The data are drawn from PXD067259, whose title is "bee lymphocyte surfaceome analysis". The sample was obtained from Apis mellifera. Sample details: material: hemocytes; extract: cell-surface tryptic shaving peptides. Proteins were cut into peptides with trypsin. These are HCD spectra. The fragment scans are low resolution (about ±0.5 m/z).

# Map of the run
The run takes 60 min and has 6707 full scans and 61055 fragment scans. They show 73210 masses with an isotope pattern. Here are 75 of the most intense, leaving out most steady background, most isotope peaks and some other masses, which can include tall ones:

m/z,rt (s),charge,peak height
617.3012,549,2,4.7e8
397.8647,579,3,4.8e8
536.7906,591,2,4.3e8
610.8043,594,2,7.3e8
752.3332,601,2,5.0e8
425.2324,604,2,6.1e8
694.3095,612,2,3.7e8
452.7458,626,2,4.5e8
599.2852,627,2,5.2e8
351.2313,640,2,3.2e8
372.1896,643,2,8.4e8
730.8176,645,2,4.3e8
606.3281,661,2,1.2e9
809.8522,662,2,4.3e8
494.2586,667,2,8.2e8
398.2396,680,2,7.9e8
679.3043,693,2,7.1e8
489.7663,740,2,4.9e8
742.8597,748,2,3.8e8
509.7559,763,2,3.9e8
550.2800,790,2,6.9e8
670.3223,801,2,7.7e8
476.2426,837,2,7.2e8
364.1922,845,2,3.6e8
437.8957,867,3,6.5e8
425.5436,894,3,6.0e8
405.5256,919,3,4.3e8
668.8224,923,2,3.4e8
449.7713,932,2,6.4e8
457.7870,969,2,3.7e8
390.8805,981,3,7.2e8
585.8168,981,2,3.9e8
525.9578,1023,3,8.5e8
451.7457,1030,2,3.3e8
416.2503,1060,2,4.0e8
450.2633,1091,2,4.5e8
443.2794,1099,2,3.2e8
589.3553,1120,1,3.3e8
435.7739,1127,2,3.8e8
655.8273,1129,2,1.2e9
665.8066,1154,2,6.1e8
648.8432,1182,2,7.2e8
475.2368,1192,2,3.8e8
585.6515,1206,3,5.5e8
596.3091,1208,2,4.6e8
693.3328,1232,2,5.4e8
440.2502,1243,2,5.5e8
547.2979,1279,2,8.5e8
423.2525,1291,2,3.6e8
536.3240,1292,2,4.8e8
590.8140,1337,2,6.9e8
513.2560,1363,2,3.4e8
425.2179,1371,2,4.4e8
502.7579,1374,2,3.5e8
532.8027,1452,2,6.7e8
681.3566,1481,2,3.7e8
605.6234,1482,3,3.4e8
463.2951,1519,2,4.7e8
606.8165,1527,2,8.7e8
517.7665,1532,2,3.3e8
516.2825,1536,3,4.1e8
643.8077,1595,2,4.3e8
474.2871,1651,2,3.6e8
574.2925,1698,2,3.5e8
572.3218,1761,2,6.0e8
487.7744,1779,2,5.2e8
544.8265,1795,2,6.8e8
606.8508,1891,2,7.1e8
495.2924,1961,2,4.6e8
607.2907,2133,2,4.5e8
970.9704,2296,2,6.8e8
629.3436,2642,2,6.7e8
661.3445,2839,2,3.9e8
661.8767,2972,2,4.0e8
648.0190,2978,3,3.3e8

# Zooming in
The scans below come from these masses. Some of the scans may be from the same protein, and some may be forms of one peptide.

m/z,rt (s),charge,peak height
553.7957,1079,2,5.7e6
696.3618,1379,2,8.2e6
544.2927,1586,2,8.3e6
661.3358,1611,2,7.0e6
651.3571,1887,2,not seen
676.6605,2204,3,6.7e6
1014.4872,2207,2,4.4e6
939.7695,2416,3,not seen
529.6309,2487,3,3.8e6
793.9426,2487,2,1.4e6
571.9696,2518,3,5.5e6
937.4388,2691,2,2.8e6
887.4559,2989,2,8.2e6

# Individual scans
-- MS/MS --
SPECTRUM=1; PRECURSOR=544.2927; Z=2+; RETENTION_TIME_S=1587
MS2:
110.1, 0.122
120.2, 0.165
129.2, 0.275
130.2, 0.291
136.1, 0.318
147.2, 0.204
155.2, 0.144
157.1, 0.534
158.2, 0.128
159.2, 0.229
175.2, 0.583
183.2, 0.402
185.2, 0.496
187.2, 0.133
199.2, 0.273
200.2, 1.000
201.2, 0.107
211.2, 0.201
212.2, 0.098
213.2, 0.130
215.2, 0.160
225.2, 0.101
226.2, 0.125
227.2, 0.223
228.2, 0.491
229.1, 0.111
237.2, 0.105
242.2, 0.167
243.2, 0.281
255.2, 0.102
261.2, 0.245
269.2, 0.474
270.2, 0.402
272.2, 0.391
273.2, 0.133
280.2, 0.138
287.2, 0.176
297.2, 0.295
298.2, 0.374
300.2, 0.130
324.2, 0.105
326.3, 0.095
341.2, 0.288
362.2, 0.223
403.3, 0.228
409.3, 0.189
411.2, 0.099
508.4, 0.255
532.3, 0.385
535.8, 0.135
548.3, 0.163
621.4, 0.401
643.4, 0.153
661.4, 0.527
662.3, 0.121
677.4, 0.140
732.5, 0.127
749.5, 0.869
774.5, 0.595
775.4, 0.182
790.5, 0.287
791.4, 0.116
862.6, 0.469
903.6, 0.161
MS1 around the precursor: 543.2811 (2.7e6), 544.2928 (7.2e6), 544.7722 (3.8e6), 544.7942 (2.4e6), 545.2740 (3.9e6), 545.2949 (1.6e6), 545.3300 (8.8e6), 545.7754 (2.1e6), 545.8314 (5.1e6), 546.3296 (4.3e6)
What each peak is:
ion	m/z
y1 +K	147.2
y2 +N	261.2
y3 +T	362.2
y4 +W	548.3
y5 +E	677.4
y6 +L	790.5
y7 +I	903.6
b2 +SP	185.2
b3 +I	298.2
b4 +L	411.2
y1-H2O	129.2
y1-NH3	130.2
y2-H2O	243.2
b3-H2O	280.2
a2	157.1
imm(W)	159.2
y6 13C	791.4
First choice: SPILEWTNK
Match confidence: 99%
Alternatives: -
Protein: Ferrochelatase (409922, A0A7M7H0Z4)

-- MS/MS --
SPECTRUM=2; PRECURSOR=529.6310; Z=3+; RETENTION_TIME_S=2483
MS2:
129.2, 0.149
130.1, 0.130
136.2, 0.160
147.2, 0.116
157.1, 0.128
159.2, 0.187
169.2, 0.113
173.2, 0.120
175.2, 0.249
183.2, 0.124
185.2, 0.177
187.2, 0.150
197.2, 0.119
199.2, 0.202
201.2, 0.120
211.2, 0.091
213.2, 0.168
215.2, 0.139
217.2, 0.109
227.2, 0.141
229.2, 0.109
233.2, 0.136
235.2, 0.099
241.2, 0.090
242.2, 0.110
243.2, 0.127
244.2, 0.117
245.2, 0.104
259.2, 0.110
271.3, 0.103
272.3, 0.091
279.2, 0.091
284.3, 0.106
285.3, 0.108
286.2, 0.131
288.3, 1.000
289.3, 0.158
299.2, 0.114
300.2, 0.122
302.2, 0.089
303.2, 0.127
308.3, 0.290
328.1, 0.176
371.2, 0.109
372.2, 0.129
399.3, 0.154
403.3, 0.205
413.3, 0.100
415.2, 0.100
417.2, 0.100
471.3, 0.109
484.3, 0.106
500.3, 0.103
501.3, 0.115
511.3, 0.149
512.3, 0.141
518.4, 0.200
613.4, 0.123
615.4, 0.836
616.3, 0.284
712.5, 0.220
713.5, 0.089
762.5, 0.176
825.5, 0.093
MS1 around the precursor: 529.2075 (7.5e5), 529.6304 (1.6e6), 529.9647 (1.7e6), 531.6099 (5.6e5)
What each peak is:
ion	m/z
y1 +R	175.2
y2 +I	288.3
y3 +D	403.3
y4 +D	518.4
y5 +P	615.4
y6 +F	762.5
b2 +IK	242.2
b3 +E	371.2
b4 +E	500.3
b5 +L	613.4
b6 +V	712.5
b7 +L	825.5
b7²⁺	413.3
y1-H2O	157.1
y2-NH3	271.3
y4-NH3	501.3
y5 13C	616.3
b6 13C	713.5
First choice: IKEELVLFPDDIR
Match confidence: 99%
Alternatives: -
Protein: Ferrochelatase (409922, A0A7M7H0Z4)

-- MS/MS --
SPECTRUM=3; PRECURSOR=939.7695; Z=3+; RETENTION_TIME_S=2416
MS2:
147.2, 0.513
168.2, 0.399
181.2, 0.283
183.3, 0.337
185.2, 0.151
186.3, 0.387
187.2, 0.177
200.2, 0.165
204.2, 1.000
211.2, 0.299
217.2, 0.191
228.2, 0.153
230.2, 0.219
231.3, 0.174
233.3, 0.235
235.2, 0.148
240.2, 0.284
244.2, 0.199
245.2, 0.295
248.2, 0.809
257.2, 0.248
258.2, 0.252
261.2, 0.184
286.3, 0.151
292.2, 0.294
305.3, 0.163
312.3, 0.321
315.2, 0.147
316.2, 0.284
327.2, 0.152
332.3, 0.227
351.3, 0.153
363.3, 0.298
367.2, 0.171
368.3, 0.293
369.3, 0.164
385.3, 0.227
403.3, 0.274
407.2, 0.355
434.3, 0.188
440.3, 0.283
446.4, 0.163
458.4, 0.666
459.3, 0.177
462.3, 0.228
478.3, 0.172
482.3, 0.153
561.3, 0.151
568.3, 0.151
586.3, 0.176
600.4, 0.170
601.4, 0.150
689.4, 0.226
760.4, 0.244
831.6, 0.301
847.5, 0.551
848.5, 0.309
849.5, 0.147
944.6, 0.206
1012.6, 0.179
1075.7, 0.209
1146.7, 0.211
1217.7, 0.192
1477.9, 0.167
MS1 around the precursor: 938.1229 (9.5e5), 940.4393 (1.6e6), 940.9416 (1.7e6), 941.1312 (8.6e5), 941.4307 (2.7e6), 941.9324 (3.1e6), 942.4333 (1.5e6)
What each peak is: -
First choice: unknown

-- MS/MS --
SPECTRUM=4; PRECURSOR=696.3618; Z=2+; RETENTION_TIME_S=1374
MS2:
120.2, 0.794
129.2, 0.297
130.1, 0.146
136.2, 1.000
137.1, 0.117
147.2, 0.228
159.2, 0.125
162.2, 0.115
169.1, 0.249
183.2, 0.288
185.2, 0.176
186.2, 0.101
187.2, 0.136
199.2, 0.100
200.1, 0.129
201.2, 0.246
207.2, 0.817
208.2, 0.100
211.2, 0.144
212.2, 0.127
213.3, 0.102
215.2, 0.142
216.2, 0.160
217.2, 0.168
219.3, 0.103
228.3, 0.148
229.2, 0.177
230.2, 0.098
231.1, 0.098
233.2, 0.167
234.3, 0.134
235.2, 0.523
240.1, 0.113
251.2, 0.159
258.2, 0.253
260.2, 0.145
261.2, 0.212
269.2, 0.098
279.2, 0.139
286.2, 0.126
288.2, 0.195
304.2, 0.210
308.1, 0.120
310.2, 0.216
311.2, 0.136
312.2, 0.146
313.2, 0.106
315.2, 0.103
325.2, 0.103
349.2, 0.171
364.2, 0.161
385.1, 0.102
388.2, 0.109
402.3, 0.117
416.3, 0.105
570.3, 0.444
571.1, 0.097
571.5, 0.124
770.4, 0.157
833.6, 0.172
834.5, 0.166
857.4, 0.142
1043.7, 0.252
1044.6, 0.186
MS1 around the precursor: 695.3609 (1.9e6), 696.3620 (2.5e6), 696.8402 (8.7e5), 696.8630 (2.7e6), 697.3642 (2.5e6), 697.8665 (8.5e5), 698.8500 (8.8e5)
What each peak is:
ion	m/z
y1 +K	147.2
y3 +LQ	388.2
y7	833.6
y9 +PL	1043.7
b2 +YA	235.2
b3 +N	349.2
y1-H2O	129.2
y2-NH3	258.2
y10-H2O²⁺	570.3
b2-H2O	217.2
a2	207.2
y9 13C	1044.6
First choice: YANPLTENTLQK
Match confidence: 90%
Alternatives: -
Protein: Ferrochelatase (409922, A0A7M7H0Z4)

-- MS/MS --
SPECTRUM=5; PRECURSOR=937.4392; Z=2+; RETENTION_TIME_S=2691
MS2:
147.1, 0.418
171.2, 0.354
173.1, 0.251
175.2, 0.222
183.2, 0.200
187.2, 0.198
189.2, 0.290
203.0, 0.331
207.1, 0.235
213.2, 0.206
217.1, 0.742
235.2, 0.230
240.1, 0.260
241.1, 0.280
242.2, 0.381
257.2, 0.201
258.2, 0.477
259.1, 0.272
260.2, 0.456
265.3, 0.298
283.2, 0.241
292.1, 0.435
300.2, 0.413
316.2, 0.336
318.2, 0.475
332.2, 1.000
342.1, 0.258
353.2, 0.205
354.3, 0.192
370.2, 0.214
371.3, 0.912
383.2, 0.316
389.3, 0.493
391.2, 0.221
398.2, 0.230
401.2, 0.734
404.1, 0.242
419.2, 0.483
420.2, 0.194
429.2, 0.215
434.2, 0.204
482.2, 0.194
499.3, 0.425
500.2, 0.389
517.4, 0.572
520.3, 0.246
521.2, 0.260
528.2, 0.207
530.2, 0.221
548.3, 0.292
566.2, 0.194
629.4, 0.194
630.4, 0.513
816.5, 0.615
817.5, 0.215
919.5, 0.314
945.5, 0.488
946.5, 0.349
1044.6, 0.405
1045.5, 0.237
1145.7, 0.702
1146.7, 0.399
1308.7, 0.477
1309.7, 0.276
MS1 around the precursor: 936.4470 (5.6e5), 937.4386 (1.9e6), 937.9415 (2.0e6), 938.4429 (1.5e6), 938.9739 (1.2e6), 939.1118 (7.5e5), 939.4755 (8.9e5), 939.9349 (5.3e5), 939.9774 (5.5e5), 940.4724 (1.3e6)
What each peak is:
ion	m/z
y1 +K	147.1
y2 +L	260.2
y3 +E	389.3
y4 +Q	517.4
y5 +I	630.4
y7 +GE	816.5
y8 +E	945.5
y9 +V	1044.6
y10 +T	1145.7
y11 +Y	1308.7
b2 +TD	217.1
b3 +D	332.2
b4 +S	419.2
b5 +F	566.2
y2-H2O	242.2
b4-H2O	401.2
b5-H2O	548.3
a2	189.2
a4	391.2
y7 13C	817.5
y8 13C	946.5
y9 13C	1045.5
y10 13C	1146.7
y11 13C	1309.7
First choice: TDDSFYTVEGEIQELK
Match confidence: 99%
Alternatives: -
Protein: Protein HGV2 (LOC408464, A0A7M7IQI1)

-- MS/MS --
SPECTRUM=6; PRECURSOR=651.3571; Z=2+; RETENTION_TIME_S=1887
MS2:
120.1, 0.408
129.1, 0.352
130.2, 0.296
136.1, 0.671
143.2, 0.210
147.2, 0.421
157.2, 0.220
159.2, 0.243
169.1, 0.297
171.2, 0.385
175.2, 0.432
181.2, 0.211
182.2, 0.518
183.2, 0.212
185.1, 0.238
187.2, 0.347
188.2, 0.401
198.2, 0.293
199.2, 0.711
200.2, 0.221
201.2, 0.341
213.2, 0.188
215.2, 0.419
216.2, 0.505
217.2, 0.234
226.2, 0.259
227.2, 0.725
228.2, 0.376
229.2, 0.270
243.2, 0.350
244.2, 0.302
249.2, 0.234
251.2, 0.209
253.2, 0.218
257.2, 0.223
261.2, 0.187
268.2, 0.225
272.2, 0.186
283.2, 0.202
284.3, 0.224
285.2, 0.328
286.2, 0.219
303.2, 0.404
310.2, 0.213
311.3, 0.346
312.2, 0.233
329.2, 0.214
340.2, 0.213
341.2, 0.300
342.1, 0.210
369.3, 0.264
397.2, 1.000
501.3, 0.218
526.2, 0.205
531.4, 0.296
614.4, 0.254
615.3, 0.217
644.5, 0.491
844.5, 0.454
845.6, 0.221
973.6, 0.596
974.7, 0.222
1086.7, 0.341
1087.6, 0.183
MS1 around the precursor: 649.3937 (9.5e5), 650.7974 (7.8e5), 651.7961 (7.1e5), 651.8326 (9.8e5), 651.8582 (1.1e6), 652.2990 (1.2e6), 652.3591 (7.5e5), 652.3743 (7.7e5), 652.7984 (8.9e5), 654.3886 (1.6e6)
What each peak is:
ion	m/z
y1 +R	175.2
y2 +Q	303.2
y4 +VE	531.4
y5 +I	644.5
y7 +SI	844.5
y8 +E	973.6
y9 +L	1086.7
b2 +NT	216.2
b3 +L	329.2
y1-H2O	157.2
y2-H2O	285.2
b2-H2O	198.2
b3-H2O	311.3
a2	188.2
y7 13C	845.6
y8 13C	974.7
y9 13C	1087.6
First choice: NTLESIIVEQR
Match confidence: 99%
Alternatives: -
Protein: Galactosylgalactosylxylosylprotein 3-beta-glucuronosyltransferase (413271, A0A7M7R6D5)

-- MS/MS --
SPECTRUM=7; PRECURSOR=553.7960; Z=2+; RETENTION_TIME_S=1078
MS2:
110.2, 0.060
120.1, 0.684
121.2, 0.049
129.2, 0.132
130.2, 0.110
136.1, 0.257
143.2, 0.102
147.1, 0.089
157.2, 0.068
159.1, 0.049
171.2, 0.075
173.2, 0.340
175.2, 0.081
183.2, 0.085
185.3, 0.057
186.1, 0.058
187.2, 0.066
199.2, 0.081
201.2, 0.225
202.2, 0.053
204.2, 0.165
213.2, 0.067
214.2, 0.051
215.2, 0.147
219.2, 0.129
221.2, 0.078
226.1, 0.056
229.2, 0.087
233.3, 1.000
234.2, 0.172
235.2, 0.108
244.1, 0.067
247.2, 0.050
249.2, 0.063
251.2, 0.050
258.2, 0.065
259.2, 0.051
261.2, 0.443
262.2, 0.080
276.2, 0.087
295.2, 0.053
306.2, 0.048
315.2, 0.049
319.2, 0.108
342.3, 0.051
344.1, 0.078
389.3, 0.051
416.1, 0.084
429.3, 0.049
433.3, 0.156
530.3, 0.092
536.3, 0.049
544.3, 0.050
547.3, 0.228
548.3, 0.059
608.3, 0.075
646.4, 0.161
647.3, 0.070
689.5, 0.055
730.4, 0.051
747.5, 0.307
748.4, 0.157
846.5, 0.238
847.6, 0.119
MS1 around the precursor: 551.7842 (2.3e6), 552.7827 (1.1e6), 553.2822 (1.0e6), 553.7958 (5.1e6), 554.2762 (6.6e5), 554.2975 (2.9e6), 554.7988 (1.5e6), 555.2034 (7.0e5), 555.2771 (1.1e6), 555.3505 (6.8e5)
What each peak is:
ion	m/z
y1 +K	147.1
y2 +G	204.2
y3 +D	319.2
y4 +N	433.3
y5 +N	547.3
y6 +V	646.4
y7 +T	747.5
y8 +V	846.5
b2 +LF	261.2
y1-H2O	129.2
y2-H2O	186.1
y2-NH3	187.2
y5-NH3	530.3
y7-NH3	730.4
b3-H2O	342.3
a2	233.3
imm(F)	120.1
y5 13C	548.3
y6 13C	647.3
y7 13C	748.4
y8 13C	847.6
First choice: LFVTVNNDGK
Match confidence: 99%
Alternatives: -
Protein: U3 small nucleolar RNA-associated protein 4 homolog (724542, A0A7M7GB71)

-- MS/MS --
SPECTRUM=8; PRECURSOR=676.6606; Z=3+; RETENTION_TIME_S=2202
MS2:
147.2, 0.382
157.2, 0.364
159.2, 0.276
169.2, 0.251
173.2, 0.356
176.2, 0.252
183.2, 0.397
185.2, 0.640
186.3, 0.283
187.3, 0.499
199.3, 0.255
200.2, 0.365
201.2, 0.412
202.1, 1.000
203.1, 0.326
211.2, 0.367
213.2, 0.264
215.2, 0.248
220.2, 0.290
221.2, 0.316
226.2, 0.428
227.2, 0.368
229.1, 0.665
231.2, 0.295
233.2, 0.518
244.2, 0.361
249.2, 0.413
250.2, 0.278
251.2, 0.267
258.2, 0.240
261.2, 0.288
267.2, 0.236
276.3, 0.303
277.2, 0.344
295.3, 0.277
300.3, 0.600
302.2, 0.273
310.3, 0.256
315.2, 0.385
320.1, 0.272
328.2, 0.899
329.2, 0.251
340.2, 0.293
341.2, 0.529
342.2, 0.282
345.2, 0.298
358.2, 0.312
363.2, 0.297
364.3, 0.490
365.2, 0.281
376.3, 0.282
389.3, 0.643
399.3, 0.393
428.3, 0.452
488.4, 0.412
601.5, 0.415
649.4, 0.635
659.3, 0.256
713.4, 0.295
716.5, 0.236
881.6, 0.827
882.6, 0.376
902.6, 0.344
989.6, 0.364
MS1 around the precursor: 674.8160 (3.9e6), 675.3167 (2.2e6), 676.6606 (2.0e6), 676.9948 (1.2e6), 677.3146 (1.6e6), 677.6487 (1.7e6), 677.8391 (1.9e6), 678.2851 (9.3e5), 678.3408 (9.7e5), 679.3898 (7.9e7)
What each peak is:
ion	m/z
y1 +K	147.2
y3 +HG	341.2
y4 +S	428.3
y9	881.6
b2 +[+42.0106]-AD	229.1
b3 +V	328.2
b4 +A	399.3
b3-H2O	310.3
a2	201.2
a3	300.3
b13-H2O²⁺ or y13-H2O²⁺	649.4
y7 or b7	713.4
y9 13C	882.6
First choice: [+42.0106]-ADVAENAAFTDPATAISHGK
Match confidence: 90%
Alternatives: -
Protein: Protein HGV2 (LOC408464, A0A7M7IQI1)

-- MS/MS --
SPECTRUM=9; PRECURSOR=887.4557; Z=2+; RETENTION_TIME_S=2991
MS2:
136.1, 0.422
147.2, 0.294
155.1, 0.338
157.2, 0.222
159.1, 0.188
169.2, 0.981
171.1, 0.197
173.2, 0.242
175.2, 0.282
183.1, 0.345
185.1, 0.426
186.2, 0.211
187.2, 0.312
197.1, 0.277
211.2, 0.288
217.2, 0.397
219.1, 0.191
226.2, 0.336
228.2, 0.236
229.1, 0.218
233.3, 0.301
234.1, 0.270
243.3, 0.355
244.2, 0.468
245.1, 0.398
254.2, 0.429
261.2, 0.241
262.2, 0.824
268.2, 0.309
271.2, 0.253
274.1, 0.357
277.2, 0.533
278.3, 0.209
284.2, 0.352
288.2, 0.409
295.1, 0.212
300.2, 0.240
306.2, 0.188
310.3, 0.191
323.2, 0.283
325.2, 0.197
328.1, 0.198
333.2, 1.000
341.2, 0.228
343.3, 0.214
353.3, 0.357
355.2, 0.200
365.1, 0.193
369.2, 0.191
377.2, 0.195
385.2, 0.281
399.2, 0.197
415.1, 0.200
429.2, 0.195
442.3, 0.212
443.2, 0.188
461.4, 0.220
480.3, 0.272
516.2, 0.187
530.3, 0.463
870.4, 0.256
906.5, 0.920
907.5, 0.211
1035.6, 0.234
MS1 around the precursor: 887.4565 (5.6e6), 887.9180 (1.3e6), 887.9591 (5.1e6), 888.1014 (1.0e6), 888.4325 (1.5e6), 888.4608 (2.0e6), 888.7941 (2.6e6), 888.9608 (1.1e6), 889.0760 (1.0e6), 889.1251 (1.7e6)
What each peak is:
ion	m/z
y1 +K	147.2
y8	906.5
y9 +E	1035.6
b2 +VG	157.2
b3 +P	254.2
b4 +V	353.3
y4-NH3	429.2
a3	226.2
a4	325.2
imm(W)	159.1
y8 13C	907.5
First choice: VGPVSWLEPFTDDAIK
Match confidence: 90%
Alternatives: -
Protein: Ferrochelatase (409922, A0A7M7H0Z4)

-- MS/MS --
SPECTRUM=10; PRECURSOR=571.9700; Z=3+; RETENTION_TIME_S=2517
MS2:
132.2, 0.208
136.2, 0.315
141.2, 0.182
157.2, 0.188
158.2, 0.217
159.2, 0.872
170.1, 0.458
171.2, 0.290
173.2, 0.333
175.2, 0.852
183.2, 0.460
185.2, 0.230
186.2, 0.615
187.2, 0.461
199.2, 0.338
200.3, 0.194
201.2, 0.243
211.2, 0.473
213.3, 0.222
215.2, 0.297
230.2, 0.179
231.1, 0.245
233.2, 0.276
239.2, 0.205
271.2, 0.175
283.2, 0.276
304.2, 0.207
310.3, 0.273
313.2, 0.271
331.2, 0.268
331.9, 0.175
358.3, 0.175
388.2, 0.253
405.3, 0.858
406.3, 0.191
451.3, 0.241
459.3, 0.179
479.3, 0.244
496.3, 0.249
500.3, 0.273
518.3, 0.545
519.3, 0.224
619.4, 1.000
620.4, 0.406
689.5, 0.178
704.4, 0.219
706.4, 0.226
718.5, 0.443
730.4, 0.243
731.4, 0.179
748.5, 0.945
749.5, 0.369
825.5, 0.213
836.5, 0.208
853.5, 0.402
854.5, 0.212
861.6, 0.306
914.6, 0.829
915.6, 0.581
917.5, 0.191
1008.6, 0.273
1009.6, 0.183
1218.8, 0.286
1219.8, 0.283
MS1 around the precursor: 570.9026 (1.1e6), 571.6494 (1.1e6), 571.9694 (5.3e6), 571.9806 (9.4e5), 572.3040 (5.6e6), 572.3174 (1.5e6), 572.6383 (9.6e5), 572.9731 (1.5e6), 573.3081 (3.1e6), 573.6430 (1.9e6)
What each peak is:
ion	m/z
y1 +R	175.2
y2 +E	304.2
y3 +T	405.3
y4 +I	518.3
y5 +T	619.4
y5²⁺	310.3
y6 +E	748.5
y7 +I	861.6
y8 +F	1008.6
y10 +PL	1218.8
b4	496.3
b6 +PL	706.4
b7 +F	853.5
y1-H2O	157.2
y1-NH3	158.2
y4-H2O	500.3
y6-H2O	730.4
a2	230.2
a3	331.2
imm(W)	159.2
y3 13C	406.3
y4 13C	519.3
y5 13C	620.4
y6 13C	749.5
b7 13C	854.5
y8 13C	1009.6
First choice: WATHPLFIETITER
Match confidence: 99%
Alternatives: -
Protein: Ferrochelatase (409922, A0A7M7H0Z4)

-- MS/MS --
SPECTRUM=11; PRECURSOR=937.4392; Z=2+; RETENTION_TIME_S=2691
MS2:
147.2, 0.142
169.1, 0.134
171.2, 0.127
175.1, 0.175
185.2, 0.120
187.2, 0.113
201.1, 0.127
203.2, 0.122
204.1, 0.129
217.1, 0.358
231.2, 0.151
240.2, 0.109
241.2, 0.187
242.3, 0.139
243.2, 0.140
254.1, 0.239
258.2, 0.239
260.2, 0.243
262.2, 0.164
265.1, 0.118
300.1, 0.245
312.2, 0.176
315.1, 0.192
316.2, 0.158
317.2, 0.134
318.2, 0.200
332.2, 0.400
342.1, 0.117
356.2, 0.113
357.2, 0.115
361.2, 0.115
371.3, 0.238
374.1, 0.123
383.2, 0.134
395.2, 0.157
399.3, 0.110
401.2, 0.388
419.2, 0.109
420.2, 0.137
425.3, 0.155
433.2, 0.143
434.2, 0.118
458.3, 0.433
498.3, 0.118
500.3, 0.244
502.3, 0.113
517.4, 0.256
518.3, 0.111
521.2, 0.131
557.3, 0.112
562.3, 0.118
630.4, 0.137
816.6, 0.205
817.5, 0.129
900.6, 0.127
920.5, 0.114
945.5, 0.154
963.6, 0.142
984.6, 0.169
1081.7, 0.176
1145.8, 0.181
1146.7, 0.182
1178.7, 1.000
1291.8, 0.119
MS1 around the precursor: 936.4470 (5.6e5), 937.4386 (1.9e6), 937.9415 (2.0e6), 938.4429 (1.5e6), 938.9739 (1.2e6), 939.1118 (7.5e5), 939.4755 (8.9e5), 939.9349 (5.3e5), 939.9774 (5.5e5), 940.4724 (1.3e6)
Same precursor as scan 5 and at about the same time. Recurring here: scan 5's b4, y1, y2, y4, y5, y7, y8 and y10.
What each peak is:
ion	m/z
y1 +K	147.2
y2 +L	260.2
y4 +QE	517.4
y5 +I	630.4
y7 +GE	816.6
y8 +E	945.5
y10 +TV	1145.8
b2 +TD	217.1
b3 +D	332.2
b4 +S	419.2
y2-NH3	243.2
y3-H2O	371.3
y4-NH3	500.3
b4-H2O	401.2
y4 13C	518.3
y7 13C	817.5
First choice: TDDSFYTVEGEIQELK
Match confidence: 99%
Alternatives: -
Protein: Protein HGV2 (LOC408464, A0A7M7IQI1)

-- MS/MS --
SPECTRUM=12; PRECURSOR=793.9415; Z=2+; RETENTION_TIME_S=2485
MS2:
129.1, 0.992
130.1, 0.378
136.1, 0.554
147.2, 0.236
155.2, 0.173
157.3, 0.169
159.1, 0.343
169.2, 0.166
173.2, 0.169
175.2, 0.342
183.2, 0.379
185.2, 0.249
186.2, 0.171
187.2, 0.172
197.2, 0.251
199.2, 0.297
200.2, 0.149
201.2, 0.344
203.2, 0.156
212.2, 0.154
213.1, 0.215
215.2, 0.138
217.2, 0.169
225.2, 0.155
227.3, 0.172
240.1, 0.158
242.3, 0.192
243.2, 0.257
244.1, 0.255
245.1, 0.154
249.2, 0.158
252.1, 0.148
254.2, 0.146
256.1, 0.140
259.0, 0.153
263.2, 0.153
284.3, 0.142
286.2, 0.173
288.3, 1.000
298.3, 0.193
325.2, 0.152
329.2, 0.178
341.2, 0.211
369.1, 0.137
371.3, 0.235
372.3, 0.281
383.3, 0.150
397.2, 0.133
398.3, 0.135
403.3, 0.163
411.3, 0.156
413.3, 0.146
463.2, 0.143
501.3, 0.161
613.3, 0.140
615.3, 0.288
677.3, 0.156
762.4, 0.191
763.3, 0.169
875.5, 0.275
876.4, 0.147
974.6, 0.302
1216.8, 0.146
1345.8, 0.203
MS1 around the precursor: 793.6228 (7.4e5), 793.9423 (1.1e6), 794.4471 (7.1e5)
The same neutral mass as scan 2, at another charge and at about the same time. The peaks in common include that scan's b2, b3, b5, y1, y2, y3, y5 and y6.
What each peak is:
ion	m/z
y1 +R	175.2
y2 +I	288.3
y3 +D	403.3
y5 +PD	615.3
y6 +F	762.4
y7 +L	875.5
y8 +V	974.6
y10 +EL	1216.8
y11 +E	1345.8
b2 +IK	242.3
b3 +E	371.3
b5 +EL	613.3
y1-H2O	157.3
y4-NH3	501.3
b2-NH3	225.2
y7 13C	876.4
First choice: IKEELVLFPDDIR
Match confidence: 99%
Alternatives: -
Protein: Ferrochelatase (409922, A0A7M7H0Z4)

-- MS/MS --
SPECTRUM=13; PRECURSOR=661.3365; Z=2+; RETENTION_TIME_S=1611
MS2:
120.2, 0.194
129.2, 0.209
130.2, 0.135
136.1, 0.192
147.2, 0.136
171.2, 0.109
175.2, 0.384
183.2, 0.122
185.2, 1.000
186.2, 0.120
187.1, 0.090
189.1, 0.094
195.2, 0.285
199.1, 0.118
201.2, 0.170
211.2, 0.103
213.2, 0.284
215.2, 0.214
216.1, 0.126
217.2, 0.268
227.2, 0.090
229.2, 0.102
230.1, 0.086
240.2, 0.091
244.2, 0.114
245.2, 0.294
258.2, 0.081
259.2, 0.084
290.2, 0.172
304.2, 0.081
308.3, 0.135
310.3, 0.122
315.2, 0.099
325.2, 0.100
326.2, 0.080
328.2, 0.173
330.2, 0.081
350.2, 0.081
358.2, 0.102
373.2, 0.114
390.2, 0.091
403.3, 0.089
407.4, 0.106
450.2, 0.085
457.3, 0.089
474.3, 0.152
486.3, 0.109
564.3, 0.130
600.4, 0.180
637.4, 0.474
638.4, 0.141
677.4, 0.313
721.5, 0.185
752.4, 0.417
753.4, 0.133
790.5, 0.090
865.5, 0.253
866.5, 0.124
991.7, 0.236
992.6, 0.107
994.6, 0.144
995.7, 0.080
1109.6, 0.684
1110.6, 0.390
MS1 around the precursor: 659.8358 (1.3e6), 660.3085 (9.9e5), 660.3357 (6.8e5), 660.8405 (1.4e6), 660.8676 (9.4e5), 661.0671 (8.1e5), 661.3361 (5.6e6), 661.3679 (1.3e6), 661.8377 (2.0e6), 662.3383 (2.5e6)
What each peak is:
ion	m/z
y1 +R	175.2
y2 +E	304.2
y3 +V	403.3
y4 +A	474.3
y5 +Y	637.4
y6 +D	752.4
y7 +I	865.5
y8 +E	994.6
y9 +D	1109.6
b2 +LV	213.2
b3 +D	328.2
b4 +E	457.3
b2-H2O	195.2
b3-H2O	310.3
a2	185.2
imm(Y)	136.1
y5 13C	638.4
y6 13C	753.4
y7 13C	866.5
y8 13C	995.7
y9 13C	1110.6
First choice: LVDEIDYAVER
Match confidence: 99%
Alternatives: -
Protein: Large ribosomal subunit protein mL52 (LOC552471, A0A7M7GPA0)

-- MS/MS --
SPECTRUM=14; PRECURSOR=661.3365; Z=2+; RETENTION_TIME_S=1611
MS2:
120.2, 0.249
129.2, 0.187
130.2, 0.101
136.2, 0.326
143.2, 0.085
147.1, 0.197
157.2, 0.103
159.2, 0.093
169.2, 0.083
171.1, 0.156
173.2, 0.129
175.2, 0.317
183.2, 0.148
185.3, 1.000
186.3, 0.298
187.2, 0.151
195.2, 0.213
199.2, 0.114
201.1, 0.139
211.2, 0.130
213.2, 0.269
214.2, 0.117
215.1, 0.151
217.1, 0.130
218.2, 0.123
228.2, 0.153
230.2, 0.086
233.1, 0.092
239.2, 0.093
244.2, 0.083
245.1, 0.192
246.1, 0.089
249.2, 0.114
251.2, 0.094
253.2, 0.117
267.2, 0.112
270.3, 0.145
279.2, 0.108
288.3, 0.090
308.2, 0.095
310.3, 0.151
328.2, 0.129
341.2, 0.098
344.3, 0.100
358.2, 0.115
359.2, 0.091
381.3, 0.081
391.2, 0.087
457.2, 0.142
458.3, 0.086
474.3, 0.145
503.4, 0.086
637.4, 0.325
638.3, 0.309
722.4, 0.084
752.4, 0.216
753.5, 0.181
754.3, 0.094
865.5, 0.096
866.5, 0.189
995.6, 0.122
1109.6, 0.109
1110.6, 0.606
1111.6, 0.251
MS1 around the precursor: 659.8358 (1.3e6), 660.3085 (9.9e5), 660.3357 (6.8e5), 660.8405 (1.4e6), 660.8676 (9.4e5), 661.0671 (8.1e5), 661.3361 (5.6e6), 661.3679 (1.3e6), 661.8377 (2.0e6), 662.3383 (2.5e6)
The same precursor as scan 13 and at about the same time. The peaks in common include scan 13's b3, b4, y1, y4, y5, y6, y7 and y9.
What each peak is:
ion	m/z
y1 +R	175.2
y4 +AVE	474.3
y5 +Y	637.4
y6 +D	752.4
y7 +I	865.5
y9 +DE	1109.6
b2 +LV	213.2
b3 +D	328.2
b4 +E	457.2
y1-H2O	157.2
b2-H2O	195.2
a2	185.3
b3-H2O or y5-H2O²⁺	310.3
imm(Y)	136.2
First choice: LVDEIDYAVER
Match confidence: 99%
Alternatives: -
Protein: Large ribosomal subunit protein mL52 (LOC552471, A0A7M7GPA0)

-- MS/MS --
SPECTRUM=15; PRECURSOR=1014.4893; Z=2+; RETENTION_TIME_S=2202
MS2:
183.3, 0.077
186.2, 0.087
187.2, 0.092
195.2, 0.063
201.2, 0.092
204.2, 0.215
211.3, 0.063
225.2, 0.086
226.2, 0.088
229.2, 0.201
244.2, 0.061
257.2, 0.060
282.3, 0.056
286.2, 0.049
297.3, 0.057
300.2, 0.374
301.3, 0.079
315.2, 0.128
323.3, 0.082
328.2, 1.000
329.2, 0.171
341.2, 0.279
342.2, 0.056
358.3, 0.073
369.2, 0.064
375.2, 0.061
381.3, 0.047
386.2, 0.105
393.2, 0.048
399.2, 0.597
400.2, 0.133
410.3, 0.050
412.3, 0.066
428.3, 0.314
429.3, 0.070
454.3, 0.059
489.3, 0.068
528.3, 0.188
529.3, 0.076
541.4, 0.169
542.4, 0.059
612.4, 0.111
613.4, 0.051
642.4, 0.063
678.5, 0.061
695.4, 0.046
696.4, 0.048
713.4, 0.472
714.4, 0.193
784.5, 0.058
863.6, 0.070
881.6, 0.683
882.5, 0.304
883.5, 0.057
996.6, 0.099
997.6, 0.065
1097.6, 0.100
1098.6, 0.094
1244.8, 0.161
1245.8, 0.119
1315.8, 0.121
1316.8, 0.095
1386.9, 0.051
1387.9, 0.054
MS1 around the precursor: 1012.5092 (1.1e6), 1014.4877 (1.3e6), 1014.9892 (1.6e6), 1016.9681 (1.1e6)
The same neutral mass as scan 8, in a different charge state and at about the same time. The peaks in common include scan 8's b2, b3, b4, y3, y4 and y9.
What each peak is:
ion	m/z
y2 +GK	204.2
y3 +H	341.2
y4 +S	428.3
y5 +I	541.4
y6 +A	612.4
y9 +PAT	881.6
y10 +D	996.6
y11 +T	1097.6
y12 +F	1244.8
y13 +A	1315.8
y14 +A	1386.9
b2 +[+42.0106]-AD	229.2
b3 +V	328.2
b4 +A	399.2
b5 +E	528.3
b6 +N	642.4
y2-H2O	186.2
y2-NH3	187.2
y3-H2O	323.3
y4-H2O	410.3
y9-H2O	863.6
b2-H2O	211.3
b4-H2O	381.3
b7-H2O	695.4
b7-NH3	696.4
a2	201.2
a3	300.2
b7 or y7	713.4
b4 13C	400.2
y4 13C	429.3
b5 13C	529.3
y5 13C	542.4
y6 13C	613.4
y9 13C	882.5
y10 13C	997.6
y12 13C	1245.8
y13 13C	1316.8
y14 13C	1387.9
First choice: [+42.0106]-ADVAENAAFTDPATAISHGK
Match confidence: 99%
Alternatives: -
Protein: Protein HGV2 (LOC408464, A0A7M7IQI1)

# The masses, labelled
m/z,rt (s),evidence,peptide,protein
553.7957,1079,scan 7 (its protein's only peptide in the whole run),LFVTVNNDGK,U3 small nucleolar RNA-associated protein 4 homolog (A0A7M7GB71) (rests on one peptide)
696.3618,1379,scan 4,YANPLTENTLQK,Ferrochelatase (A0A7M7H0Z4)
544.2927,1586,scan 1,SPILEWTNK,Ferrochelatase (A0A7M7H0Z4)
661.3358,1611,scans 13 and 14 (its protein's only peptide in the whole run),LVDEIDYAVER,Large ribosomal subunit protein mL52 (A0A7M7GPA0) (rests on one peptide)
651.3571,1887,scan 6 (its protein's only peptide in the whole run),NTLESIIVEQR,Galactosylgalactosylxylosylprotein 3-beta-glucuronosyltransferase (A0A7M7R6D5) (rests on one peptide)
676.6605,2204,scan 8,[+42.0106]-ADVAENAAFTDPATAISHGK,Protein HGV2 (A0A7M7IQI1)
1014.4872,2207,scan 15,[+42.0106]-ADVAENAAFTDPATAISHGK,Protein HGV2 (A0A7M7IQI1)
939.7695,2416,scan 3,unlabelled,-
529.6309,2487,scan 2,IKEELVLFPDDIR,Ferrochelatase (A0A7M7H0Z4)
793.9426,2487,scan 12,IKEELVLFPDDIR,Ferrochelatase (A0A7M7H0Z4)
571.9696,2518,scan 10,WATHPLFIETITER,Ferrochelatase (A0A7M7H0Z4)
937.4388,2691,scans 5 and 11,TDDSFYTVEGEIQELK,Protein HGV2 (A0A7M7IQI1)
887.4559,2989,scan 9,VGPVSWLEPFTDDAIK,Ferrochelatase (A0A7M7H0Z4)

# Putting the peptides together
- Scans 1, 2, 4, 9, 10 and 12: 5 peptides of Ferrochelatase (409922, A0A7M7H0Z4). These scans cover residues 103-111, 138-149, 200-226 and 278-293 of its 397 residues.
- Scans 5, 8, 11 and 15: 2 peptides of Protein HGV2 (LOC408464, A0A7M7IQI1). These scans cover residues 2-21 and 355-370 of its 459 residues.